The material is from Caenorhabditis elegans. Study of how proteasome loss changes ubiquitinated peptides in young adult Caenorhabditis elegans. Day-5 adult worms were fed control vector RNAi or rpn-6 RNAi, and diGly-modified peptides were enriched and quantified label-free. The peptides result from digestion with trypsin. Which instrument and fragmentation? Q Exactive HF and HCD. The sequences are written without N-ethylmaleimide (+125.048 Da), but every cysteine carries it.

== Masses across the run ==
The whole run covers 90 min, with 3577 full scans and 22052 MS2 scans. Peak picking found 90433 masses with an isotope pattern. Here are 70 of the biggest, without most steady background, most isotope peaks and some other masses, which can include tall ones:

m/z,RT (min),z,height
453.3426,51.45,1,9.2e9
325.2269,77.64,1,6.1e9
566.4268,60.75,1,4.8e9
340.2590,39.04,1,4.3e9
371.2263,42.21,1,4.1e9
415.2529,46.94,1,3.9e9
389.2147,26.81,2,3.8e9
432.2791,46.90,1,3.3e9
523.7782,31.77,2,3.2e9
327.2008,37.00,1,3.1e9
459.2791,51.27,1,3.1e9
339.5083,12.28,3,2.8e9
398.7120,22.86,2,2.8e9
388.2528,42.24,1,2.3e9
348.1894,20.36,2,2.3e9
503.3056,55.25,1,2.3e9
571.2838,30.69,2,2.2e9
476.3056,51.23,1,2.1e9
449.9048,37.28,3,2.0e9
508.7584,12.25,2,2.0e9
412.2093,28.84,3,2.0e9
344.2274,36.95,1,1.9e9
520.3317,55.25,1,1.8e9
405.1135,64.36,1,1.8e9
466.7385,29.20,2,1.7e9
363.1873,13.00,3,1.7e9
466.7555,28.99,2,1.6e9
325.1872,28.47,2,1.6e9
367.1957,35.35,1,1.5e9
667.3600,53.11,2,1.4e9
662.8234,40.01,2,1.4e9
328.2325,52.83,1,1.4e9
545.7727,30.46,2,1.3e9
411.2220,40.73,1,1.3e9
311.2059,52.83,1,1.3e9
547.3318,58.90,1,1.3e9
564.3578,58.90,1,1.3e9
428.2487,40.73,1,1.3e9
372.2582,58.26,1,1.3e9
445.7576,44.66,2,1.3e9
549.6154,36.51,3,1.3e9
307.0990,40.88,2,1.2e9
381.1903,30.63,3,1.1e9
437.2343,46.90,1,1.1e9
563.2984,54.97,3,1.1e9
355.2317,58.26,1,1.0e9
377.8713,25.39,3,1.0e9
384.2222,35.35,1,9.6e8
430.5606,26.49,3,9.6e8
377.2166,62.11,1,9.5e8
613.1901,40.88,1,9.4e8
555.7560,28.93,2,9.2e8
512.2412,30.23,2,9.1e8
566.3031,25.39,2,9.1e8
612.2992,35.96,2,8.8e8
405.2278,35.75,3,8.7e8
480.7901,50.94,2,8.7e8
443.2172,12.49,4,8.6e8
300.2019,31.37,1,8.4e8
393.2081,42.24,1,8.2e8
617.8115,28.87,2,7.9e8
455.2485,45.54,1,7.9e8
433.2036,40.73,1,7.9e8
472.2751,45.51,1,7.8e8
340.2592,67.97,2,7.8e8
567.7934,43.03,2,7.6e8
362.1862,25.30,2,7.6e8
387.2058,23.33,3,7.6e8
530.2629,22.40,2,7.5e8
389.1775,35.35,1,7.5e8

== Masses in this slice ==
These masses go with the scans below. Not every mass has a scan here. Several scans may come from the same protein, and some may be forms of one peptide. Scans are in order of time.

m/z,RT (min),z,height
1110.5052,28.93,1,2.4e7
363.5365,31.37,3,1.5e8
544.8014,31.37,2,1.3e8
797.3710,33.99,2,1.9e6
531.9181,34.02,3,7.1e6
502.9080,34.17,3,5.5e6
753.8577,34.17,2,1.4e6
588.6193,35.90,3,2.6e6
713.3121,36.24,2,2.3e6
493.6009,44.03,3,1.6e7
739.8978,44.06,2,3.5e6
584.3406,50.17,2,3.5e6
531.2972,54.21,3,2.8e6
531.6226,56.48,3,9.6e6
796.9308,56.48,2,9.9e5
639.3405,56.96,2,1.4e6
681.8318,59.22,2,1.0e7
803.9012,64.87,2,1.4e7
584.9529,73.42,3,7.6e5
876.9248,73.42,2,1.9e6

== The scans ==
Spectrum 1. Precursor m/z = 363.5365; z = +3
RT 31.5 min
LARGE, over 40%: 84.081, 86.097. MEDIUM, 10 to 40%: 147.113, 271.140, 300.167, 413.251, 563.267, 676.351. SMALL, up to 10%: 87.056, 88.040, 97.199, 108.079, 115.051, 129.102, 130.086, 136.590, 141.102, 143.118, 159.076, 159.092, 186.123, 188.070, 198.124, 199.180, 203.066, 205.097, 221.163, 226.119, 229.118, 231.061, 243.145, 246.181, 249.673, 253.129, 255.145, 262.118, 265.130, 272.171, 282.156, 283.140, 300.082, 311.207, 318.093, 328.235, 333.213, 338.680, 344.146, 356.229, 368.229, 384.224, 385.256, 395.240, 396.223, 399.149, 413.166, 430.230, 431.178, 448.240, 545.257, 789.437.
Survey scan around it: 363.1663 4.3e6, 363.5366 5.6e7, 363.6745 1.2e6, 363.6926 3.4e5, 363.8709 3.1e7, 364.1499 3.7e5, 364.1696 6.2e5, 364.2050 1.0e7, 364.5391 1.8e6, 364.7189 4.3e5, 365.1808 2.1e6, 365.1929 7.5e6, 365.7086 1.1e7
Peak assignments:
84.081,imm. K-NH3
86.097,imm. L/I
87.056,a_1
88.040,imm. D
129.102,y_1-H2O
130.086,y_1-NH3
147.113,y_1
186.123,internal-GK
198.124,b_4-H2O++
203.066,internal-DS
229.118,internal-LD
231.061,internal-DD
246.181,y_2
272.171,a_3
282.156,b_3-H2O
283.140,b_3-NH3
300.082,internal-DDS-H2O
300.167,b_3
318.093,internal-DDS
333.213,y_3
338.680,y_6++
344.146,internal-LDD
385.256,a_4
395.240,b_4-H2O
396.223,b_4-NH3
413.251,b_4
430.230,y_4-H2O
431.178,internal-LDDS
448.240,y_4
545.257,y_5-H2O
563.267,y_5
676.351,y_6
789.437,y_7
Plausible peptides:
1. NGKILDDSVK (confidence 95%)

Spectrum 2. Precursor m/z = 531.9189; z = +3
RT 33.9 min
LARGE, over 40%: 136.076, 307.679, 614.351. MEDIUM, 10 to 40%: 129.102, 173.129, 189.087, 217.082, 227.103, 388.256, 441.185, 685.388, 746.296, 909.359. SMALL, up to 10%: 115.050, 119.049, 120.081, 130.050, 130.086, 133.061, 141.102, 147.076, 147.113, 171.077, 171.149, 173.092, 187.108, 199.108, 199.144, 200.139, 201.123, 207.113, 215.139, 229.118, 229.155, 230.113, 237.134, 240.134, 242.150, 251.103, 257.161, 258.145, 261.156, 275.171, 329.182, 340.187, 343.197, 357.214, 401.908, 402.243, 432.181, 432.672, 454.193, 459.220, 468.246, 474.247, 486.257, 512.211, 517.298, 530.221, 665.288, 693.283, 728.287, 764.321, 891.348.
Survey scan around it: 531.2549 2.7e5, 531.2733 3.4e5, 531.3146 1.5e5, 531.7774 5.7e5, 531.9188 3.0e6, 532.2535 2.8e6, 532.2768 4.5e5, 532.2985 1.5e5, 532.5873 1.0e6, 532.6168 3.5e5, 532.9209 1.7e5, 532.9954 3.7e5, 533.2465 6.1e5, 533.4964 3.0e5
Peak assignments:
129.102,y_1-H2O
130.086,y_1-NH3
136.076,imm. Y
147.113,y_1
189.087,a_2
199.108,internal-PE-CO
217.082,b_2
227.103,internal-PE
230.113,b_3++
242.150,internal-LQ
257.161,y_2-H2O
258.145,y_2-NH3
275.171,y_2
307.679,y_5++
340.187,internal-PEL
343.197,y_6++
388.256,y_3
459.220,b_3
468.246,internal-PELQ
517.298,y_4
530.221,b_9-H2O++
614.351,y_5
685.388,y_6
728.287,b_6-H2O
746.296,b_6
891.348,b_7-H2O
909.359,b_7
Plausible peptides:
1. SEK(gg)GDDYAPELQK (confidence 99%)

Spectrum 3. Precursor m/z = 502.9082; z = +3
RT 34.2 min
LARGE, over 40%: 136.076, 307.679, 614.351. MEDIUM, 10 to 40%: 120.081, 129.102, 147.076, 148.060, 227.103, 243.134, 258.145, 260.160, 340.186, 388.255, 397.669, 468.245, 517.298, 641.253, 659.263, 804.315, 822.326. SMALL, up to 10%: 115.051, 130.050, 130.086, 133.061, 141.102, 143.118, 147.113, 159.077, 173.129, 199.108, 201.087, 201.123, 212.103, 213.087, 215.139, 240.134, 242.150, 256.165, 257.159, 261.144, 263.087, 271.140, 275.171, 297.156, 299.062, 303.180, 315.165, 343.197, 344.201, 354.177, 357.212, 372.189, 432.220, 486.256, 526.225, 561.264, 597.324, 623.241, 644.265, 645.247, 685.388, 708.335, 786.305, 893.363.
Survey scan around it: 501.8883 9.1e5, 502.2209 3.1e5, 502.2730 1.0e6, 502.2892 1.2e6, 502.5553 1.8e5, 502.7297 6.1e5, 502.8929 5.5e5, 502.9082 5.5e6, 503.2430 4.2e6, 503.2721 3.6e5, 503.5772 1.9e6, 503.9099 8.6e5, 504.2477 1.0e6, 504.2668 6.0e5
Relative to scan 2, this peptide measures about 87.03 Da lighter. Shared peaks include scan 2's y_1, y_2, y_3, y_4, y_5, y_5++, y_6 and y_6++. Shifted by that mass: that scan's b_3 to 372.189 (b_2 here), b_6 to 659.263 (b_5 here), b_7 to 822.326 (b_6 here).
Peak assignments:
129.102,y_1-H2O
130.086,y_1-NH3
136.076,imm. Y
147.113,y_1
199.108,internal-PE-CO
215.139,internal-EL-CO
227.103,internal-PE
242.150,internal-LQ
243.134,internal-EL
257.159,y_2-H2O
258.145,y_2-NH3
275.171,y_2
307.679,y_5++
340.186,internal-PEL
343.197,y_6++
354.177,b_2-H2O
372.189,b_2
388.255,y_3
468.245,internal-PELQ
517.298,y_4
526.225,b_4-H2O
597.324,y_5-NH3
614.351,y_5
641.253,b_5-H2O
659.263,b_5
685.388,y_6
804.315,b_6-H2O
822.326,b_6
893.363,b_7
Plausible peptides:
1. EK(gg)GDDYAPELQK (confidence 99%)

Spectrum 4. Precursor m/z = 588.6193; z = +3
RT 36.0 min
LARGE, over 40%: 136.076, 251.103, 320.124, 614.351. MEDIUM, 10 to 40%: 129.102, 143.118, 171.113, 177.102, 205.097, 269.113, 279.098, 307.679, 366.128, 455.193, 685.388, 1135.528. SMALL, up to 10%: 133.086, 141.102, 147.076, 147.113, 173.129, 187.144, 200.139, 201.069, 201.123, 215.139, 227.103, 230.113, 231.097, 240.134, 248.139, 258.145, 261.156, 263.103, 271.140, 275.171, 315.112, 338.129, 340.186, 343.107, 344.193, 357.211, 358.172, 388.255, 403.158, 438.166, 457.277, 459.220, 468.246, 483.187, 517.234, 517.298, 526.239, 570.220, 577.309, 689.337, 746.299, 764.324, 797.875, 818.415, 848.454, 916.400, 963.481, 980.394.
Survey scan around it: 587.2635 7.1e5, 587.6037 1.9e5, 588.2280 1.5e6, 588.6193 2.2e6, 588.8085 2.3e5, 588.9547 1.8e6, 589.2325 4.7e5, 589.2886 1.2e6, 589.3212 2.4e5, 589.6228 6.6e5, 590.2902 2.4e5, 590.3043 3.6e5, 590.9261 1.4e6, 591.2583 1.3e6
Against scan 2, the neutral mass is about 170.10 Da heavier. The peaks in common include scan 2's y_1, y_2, y_3, y_4, y_5, y_5++ and y_6. Shifted by that mass: scan 2's b_6 to 916.400 (b_8 here).
Peak assignments:
129.102,y_1-H2O
136.076,imm. Y
143.118,a_2
147.113,y_1
171.113,b_2
240.134,b_3-H2O
258.145,b_3
275.171,y_2
307.679,y_5++
340.186,internal-PEL
388.255,y_3
459.220,internal-SEK(gg)
468.246,internal-PELQ
517.298,y_4
614.351,y_5
685.388,y_6
689.337,y_11++
848.454,y_7
916.400,b_8
963.481,y_8
1135.528,y_10
Plausible peptides:
1. VASEK(gg)GDDYAPELQK (confidence 99%)

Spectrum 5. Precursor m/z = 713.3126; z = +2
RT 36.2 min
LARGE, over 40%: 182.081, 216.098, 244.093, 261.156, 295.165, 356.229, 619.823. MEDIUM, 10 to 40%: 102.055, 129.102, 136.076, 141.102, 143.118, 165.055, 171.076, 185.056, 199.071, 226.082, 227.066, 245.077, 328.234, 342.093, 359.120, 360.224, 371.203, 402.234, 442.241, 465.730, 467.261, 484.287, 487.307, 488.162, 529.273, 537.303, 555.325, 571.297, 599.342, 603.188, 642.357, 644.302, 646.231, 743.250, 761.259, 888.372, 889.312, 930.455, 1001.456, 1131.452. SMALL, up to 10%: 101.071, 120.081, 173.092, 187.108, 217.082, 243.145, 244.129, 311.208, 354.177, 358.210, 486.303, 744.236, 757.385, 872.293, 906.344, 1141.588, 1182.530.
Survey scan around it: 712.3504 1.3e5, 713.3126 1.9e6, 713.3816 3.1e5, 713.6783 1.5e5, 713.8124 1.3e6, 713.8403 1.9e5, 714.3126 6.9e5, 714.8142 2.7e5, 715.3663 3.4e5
Peak assignments:
101.071,imm. Q
102.055,imm. E
136.076,imm. Y
182.081,y_1
216.098,a_2
217.082,internal-ED-CO
226.082,b_2-H2O
227.066,b_2-NH3
244.093,b_2
245.077,internal-ED
295.165,y_2
328.234,internal-K(gg)L-CO
342.093,b_3-NH3
356.229,internal-K(gg)L
359.120,b_3
371.203,internal-QK(gg)
442.241,internal-AQK(gg)
484.287,internal-QK(gg)L
488.162,b_4
529.273,internal-SAQK(gg)
537.303,y_3
555.325,internal-AQK(gg)L
603.188,b_5
743.250,b_7-H2O
744.236,b_7-NH3
761.259,b_7
872.293,b_8-NH3
889.312,b_8
1131.452,b_9
1182.530,y_9
Plausible peptides:
1. NEDEDSAQK(gg)LY (confidence 99%)

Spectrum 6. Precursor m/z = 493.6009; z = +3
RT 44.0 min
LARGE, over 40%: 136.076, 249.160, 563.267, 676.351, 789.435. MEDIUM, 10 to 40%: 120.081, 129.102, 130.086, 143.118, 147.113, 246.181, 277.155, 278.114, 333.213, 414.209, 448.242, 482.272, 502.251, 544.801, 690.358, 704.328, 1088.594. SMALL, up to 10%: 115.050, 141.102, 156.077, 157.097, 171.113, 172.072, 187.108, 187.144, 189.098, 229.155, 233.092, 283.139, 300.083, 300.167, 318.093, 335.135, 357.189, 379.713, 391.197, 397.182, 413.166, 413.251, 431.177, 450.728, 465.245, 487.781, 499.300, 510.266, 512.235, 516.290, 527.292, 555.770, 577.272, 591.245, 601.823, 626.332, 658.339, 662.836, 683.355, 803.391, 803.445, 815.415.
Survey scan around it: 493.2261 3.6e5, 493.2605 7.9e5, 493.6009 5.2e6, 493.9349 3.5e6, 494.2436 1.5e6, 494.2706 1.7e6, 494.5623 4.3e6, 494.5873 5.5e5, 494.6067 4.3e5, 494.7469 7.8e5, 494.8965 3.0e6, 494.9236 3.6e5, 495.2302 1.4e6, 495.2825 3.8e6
Compared with scan 1, the neutral mass is about 390.19 Da heavier. Shared peaks include that scan's y_1, y_2, y_3, y_4, y_5, y_6 and y_7. Moved by the same mass: scan 1's b_3 to 690.358 (b_5 here), b_4 to 803.445 (b_6 here).
Peak assignments:
129.102,y_1-H2O
130.086,y_1-NH3
136.076,imm. Y
147.113,y_1
172.072,internal-NG
187.108,internal-SV
229.155,y_2-NH3
246.181,y_2
249.160,a_2
277.155,b_2
278.114,internal-YN
300.083,internal-DDS-H2O
300.167,internal-GK(gg)
318.093,internal-DDS
333.213,y_3
335.135,internal-YNG
391.197,b_3
413.251,internal-GK(gg)I
414.209,internal-NGK(gg)
431.177,internal-LDDS
448.242,y_4
516.290,y_8++
527.292,internal-NGK(gg)I
544.801,y_9++
563.267,y_5
577.272,internal-YNGK(gg)
601.823,y_10++
658.339,y_6-H2O
676.351,y_6
683.355,y_11++
690.358,b_5
789.435,y_7
803.445,b_6
1088.594,y_9
Plausible peptides:
1. IYNGK(gg)ILDDSVK (confidence 99%)

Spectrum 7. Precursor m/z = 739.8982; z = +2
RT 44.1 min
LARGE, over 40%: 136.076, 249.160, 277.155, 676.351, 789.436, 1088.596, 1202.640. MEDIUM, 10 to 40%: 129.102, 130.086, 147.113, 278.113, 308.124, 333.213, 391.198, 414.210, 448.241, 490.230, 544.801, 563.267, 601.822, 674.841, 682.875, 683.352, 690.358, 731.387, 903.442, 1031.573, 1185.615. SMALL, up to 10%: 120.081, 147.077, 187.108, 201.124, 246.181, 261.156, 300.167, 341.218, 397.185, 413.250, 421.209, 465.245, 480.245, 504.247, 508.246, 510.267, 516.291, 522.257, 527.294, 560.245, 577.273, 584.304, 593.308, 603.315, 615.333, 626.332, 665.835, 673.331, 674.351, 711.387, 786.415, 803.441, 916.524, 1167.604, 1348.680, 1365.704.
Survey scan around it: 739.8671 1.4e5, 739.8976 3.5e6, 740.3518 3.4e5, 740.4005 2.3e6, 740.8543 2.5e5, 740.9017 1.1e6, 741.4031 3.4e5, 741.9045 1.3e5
Same neutral mass as scan 6, at another charge and at about the same time. Recurring here: that scan's y_5, y_6, y_7, y_8++, y_9, y_9++, y_10++ and y_11++.
Peak assignments:
129.102,y_1-H2O
130.086,y_1-NH3
136.076,imm. Y
147.113,y_1
187.108,internal-SV
246.181,y_2
249.160,a_2
277.155,b_2
278.113,internal-YN
300.167,internal-GK(gg)
333.213,y_3
391.198,b_3
413.250,internal-GK(gg)I
414.210,internal-NGK(gg)
448.241,y_4
516.291,y_8++
527.294,internal-NGK(gg)I
544.801,y_9++
563.267,y_5
577.273,internal-YNGK(gg)
593.308,y_10-NH3++
601.822,y_10++
673.331,b_5-NH3
674.351,y_11-H2O++
674.841,y_11-NH3++
676.351,y_6
683.352,y_11++
690.358,b_5
731.387,prec-NH3++
786.415,b_6-NH3
789.436,y_7
803.441,b_6
916.524,b_7
1031.573,y_8
1088.596,y_9
1185.615,y_10-NH3
1202.640,y_10
1348.680,y_11-NH3
1365.704,y_11
Plausible peptides:
1. IYNGK(gg)ILDDSVK (confidence 99%)

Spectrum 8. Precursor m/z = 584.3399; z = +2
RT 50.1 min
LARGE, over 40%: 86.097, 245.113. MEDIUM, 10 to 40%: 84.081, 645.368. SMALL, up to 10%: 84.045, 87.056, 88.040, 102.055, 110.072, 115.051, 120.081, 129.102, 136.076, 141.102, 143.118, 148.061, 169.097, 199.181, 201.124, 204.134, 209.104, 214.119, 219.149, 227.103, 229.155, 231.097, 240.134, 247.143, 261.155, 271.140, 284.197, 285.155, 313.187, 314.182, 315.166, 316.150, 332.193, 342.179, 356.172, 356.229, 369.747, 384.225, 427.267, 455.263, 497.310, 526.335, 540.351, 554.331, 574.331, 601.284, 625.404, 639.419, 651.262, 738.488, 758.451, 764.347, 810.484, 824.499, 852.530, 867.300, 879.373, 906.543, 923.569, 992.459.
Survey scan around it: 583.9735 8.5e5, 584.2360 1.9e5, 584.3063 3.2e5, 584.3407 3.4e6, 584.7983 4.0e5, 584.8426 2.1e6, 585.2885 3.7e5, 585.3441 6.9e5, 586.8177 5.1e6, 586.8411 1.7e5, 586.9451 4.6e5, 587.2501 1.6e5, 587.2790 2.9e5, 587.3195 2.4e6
Peak assignments:
84.045,imm. E-H2O
86.097,imm. L/I
87.056,imm. N
102.055,imm. E
141.102,internal-AP-CO
148.061,y_1
169.097,internal-AP
214.119,internal-VN
227.103,y_2-H2O
245.113,y_2
284.197,internal-AIV
285.155,internal-VNA
313.187,internal-VVN
314.182,internal-K(gg)A
316.150,y_3
356.229,b_2
369.747,b_6++
384.225,internal-VVNA
427.267,b_3
526.335,internal-K(gg)AIV
540.351,b_4
639.419,b_5
738.488,b_6
852.530,b_7
906.543,b_8-NH3
923.569,b_8
Plausible peptides:
1. IK(gg)AIVVNAPE (confidence 99%)

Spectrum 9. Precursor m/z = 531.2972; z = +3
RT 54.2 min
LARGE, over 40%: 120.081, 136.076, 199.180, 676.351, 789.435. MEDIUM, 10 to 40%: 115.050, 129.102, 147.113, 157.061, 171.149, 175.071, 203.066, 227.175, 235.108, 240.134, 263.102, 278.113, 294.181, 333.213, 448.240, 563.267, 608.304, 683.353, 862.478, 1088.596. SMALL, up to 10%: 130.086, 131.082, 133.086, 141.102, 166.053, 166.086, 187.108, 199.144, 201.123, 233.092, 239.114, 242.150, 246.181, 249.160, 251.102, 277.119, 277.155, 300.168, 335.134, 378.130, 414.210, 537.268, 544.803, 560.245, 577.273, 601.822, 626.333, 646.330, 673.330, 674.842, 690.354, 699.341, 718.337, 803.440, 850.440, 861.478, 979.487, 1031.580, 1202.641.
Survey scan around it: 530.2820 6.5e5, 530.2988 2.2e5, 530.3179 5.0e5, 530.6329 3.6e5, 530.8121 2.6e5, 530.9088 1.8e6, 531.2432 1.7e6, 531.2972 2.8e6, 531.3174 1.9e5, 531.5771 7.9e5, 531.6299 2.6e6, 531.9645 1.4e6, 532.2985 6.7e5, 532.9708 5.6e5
Compared with scan 7, the neutral mass is about 113.09 Da heavier. Recurring here: scan 7's y_6, y_7, y_8, y_9, y_9++, y_10, y_10++ and y_11++. Moved by the same mass: scan 7's b_5 to 803.440 (b_6 here).
Peak assignments:
129.102,y_1-H2O
130.086,y_1-NH3
136.076,imm. Y
147.113,y_1
175.071,internal-DS-CO
187.108,internal-SV
199.180,a_2
203.066,internal-DS
227.175,b_2
246.181,y_2
249.160,internal-IY-CO
277.155,internal-IY
278.113,internal-YN
300.168,internal-GK(gg)
333.213,y_3
335.134,internal-YNG
414.210,internal-NGK(gg)
448.240,y_4
544.803,y_9++
563.267,y_5
577.273,internal-YNGK(gg)
601.822,y_10++
674.842,y_11-NH3++
676.351,y_6
683.353,y_11++
789.435,y_7
803.440,b_6
1031.580,y_8
1088.596,y_9
1202.641,y_10
Plausible peptides:
1. LIYNGK(gg)ILDDSVK (confidence 99%)

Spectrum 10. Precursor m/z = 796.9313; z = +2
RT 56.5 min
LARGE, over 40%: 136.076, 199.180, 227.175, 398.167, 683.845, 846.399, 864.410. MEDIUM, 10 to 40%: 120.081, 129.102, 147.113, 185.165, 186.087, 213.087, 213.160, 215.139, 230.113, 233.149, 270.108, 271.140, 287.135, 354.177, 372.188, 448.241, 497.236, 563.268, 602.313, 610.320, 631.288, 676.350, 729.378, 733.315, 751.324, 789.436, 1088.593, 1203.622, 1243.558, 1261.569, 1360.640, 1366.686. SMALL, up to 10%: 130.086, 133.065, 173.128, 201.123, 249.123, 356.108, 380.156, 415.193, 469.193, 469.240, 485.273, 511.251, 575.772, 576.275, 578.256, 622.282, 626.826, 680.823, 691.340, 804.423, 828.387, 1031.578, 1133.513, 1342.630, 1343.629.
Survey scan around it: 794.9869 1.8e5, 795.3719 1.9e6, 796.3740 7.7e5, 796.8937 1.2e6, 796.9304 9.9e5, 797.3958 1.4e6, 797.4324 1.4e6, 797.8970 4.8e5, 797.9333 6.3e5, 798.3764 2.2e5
Compared with scan 9, the neutral mass is about 0.98 Da heavier. The peaks in common include that scan's b_2, y_1, y_4, y_5, y_6, y_7, y_8 and y_9. Moved by the same mass, divided by the ion's charge: scan 9's b_6 to 804.423, y_10 to 1203.622, y_10++ to 602.313, y_11++ to 683.845.
Peak assignments:
129.102,y_1-H2O
130.086,y_1-NH3
136.076,imm. Y
147.113,y_1
199.180,a_2
227.175,b_2
415.193,internal-N(deam)GK(gg)
448.241,y_4
563.268,y_5
578.256,internal-YN(deam)GK(gg)
602.313,y_10++
676.350,y_6
683.845,y_11++
789.436,y_7
804.423,b_6
1031.578,y_8
1088.593,y_9
1203.622,y_10
1366.686,y_11
Plausible peptides:
1. LIYN(deam)GK(gg)ILDDSVK (confidence 90%)

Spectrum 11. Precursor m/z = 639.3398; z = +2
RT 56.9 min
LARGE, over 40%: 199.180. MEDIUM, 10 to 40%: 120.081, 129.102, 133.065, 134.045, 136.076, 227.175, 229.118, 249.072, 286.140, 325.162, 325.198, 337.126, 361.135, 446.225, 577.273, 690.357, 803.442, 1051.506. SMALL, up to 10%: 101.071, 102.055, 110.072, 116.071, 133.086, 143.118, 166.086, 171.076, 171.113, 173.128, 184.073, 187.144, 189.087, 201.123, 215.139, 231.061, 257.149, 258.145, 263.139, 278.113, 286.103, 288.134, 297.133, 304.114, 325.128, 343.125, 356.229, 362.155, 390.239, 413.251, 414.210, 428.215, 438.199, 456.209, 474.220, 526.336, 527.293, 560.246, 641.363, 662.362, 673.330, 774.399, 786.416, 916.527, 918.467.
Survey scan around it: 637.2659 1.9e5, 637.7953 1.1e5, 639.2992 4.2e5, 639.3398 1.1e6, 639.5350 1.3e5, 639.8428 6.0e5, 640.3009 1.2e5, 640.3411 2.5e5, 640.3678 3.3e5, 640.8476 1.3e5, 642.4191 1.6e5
Against scan 9, the neutral mass is about 314.20 Da lighter. The peaks in common include scan 9's b_2 and b_6. Moved by the same mass: scan 9's y_6 to 362.155 (y_3 here), y_9 to 774.399 (y_6 here).
Peak assignments:
134.045,y_1
136.076,imm. Y
199.180,a_2
227.175,b_2
231.061,y_2-H2O
249.072,y_2
362.155,y_3
390.239,b_3
413.251,internal-GK(gg)I
414.210,internal-NGK(gg)
526.336,internal-GK(gg)IL
527.293,internal-NGK(gg)I
577.273,internal-YNGK(gg)
774.399,y_6
786.416,b_6-NH3
803.442,b_6
916.527,b_7
1051.506,y_8
Plausible peptides:
1. LIYNGK(gg)ILDD (confidence 99%)

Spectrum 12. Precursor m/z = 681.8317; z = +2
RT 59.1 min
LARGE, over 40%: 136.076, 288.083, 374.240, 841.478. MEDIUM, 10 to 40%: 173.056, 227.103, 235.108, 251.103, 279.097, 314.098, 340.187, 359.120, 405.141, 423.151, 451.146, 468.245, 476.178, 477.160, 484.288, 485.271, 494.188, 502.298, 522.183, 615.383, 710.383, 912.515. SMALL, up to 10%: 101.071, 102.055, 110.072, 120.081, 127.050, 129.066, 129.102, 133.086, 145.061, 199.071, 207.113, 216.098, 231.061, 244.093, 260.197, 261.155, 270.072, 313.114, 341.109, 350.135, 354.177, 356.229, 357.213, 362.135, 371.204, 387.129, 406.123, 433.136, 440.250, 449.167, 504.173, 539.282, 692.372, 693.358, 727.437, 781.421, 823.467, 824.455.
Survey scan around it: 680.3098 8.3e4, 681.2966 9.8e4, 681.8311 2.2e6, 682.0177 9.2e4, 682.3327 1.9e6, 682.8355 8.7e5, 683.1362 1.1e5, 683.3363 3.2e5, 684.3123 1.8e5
Peak assignments:
101.071,imm. Q
102.055,imm. E
136.076,imm. Y
145.061,a_2
173.056,b_2
207.113,internal-YA-CO
227.103,internal-PE
231.061,internal-DD
235.108,internal-YA
251.103,internal-DY-CO
270.072,b_3-H2O
279.097,internal-DY
288.083,b_3
340.187,internal-PEL
350.135,internal-DYA
356.229,y_2-H2O
357.213,y_2-NH3
371.204,internal-QK(gg)
374.240,y_2
423.151,a_4
433.136,b_4-H2O
451.146,b_4
468.245,internal-PELQ
484.288,y_3-H2O
485.271,y_3-NH3
494.188,a_5
502.298,y_3
504.173,b_5-H2O
522.183,b_5
615.383,y_4
710.383,internal-PELQK(gg)
823.467,y_6-H2O
824.455,y_6-NH3
841.478,y_6
912.515,y_7
Plausible peptides:
1. GDDYAPELQK(gg)L (confidence 99%)

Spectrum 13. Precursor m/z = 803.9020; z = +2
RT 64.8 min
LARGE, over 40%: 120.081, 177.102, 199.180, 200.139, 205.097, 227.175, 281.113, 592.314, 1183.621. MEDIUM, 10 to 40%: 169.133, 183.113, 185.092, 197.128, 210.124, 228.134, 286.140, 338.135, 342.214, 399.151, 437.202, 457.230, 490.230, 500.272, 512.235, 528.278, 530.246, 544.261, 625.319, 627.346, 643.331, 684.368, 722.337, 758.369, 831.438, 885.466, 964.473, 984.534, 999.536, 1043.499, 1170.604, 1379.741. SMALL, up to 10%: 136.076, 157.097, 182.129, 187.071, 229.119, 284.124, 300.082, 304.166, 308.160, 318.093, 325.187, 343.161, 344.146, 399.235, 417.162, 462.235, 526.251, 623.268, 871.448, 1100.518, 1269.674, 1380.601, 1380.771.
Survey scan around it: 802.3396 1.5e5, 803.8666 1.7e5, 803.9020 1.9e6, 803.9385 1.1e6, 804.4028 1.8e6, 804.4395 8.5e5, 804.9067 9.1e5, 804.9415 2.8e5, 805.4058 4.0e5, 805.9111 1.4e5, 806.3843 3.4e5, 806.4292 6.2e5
Peak assignments:
120.081,imm. F
199.180,a_2
227.175,b_2
281.113,y_2
286.140,internal-VGE
300.082,internal-DDS-H2O
304.166,internal-VGF
318.093,internal-DDS
338.135,y_3
343.161,internal-GEVG
344.146,internal-LDD
399.235,internal-K(gg)VG
417.162,internal-DDSV
437.202,y_4
457.230,b_4
526.251,b_5-H2O
528.278,internal-K(gg)VGE
544.261,b_5
623.268,y_6
625.319,b_6-H2O
643.331,b_6
722.337,y_7
885.466,b_7
964.473,y_8
984.534,b_8
1170.604,b_10
1269.674,b_11
Plausible peptides:
1. ILDDSVK(gg)VGEVGFD (confidence 99%)

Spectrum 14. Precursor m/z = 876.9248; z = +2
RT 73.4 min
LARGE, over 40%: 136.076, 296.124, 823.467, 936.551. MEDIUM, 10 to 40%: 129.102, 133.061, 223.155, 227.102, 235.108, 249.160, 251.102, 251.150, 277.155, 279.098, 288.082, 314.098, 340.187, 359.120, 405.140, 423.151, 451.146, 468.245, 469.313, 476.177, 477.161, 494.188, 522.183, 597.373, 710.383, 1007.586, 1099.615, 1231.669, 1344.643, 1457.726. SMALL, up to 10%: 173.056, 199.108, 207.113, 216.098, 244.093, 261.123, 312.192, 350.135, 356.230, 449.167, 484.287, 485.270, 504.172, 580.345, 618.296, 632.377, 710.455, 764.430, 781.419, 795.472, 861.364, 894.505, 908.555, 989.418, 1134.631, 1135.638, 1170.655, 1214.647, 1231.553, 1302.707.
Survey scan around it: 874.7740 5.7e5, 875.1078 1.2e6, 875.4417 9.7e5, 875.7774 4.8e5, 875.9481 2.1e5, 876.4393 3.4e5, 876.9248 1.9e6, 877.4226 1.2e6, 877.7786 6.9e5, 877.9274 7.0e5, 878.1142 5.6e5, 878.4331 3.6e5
Compared with scan 12, this peptide measures about 390.19 Da heavier. The peaks in common include that scan's b_2, b_3, b_4 and b_5. Moved by the same mass: scan 12's y_2 to 764.430 (y_5 here), y_6 to 1231.669 (y_9 here), y_7 to 1302.707 (y_10 here).
Peak assignments:
133.061,y_1
136.076,imm. Y
173.056,b_2
199.108,internal-PE-CO
207.113,internal-YA-CO
227.102,internal-PE
235.108,internal-YA
249.160,internal-IY-CO
277.155,internal-IY
279.098,y_2-NH3
288.082,b_3
296.124,y_2
340.187,internal-PEL
350.135,internal-DYA
356.230,internal-K(gg)L
423.151,a_4
451.146,b_4
468.245,internal-PELQ
469.313,internal-K(gg)LI
484.287,internal-LQK(gg)
494.188,a_5
504.172,b_5-H2O
522.183,b_5
597.373,internal-LQK(gg)L
632.377,internal-K(gg)LIY
710.383,internal-PELQK(gg)
764.430,y_5
823.467,internal-PELQK(gg)L
861.364,b_8
989.418,b_9
1214.647,y_9-NH3
1231.553,b_10
1231.669,y_9
1302.707,y_10
1344.643,b_11
1457.726,b_12
Plausible peptides:
1. GDDYAPELQK(gg)LIYN (confidence 99%)

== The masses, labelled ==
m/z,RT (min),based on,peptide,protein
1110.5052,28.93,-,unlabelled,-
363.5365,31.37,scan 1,NGKILDDSVK,rad-23
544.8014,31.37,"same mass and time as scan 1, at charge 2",NGKILDDSVK,rad-23
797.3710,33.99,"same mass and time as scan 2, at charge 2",SEK(gg)GDDYAPELQK,rad-23
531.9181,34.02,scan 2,SEK(gg)GDDYAPELQK,rad-23
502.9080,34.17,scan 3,EK(gg)GDDYAPELQK,rad-23
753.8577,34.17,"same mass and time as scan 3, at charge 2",EK(gg)GDDYAPELQK,rad-23
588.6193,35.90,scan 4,VASEK(gg)GDDYAPELQK,rad-23
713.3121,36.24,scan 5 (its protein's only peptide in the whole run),NEDEDSAQK(gg)LY,rpl-31 (rests on one peptide)
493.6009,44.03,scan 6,IYNGK(gg)ILDDSVK,rad-23
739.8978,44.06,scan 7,IYNGK(gg)ILDDSVK,rad-23
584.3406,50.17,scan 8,IK(gg)AIVVNAPE,rad-23
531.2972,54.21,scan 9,LIYNGK(gg)ILDDSVK,rad-23
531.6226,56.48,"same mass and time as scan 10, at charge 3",LIYN(deam)GK(gg)ILDDSVK,rad-23
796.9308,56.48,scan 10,LIYN(deam)GK(gg)ILDDSVK,rad-23
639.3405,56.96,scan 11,LIYNGK(gg)ILDD,rad-23
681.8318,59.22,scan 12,GDDYAPELQK(gg)L,rad-23
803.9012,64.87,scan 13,ILDDSVK(gg)VGEVGFD,rad-23
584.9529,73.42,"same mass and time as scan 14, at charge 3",GDDYAPELQK(gg)LIYN,rad-23
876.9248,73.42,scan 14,GDDYAPELQK(gg)LIYN,rad-23

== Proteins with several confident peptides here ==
- Scans 1, 2, 3, 4, 6, 7, 8, 9, 10, 11, 12, 13 and 14: 11 peptides of UV excision repair protein RAD23 (rad-23, Q23451). These scans cover residues 32-66 and 286-295 of its 323 residues.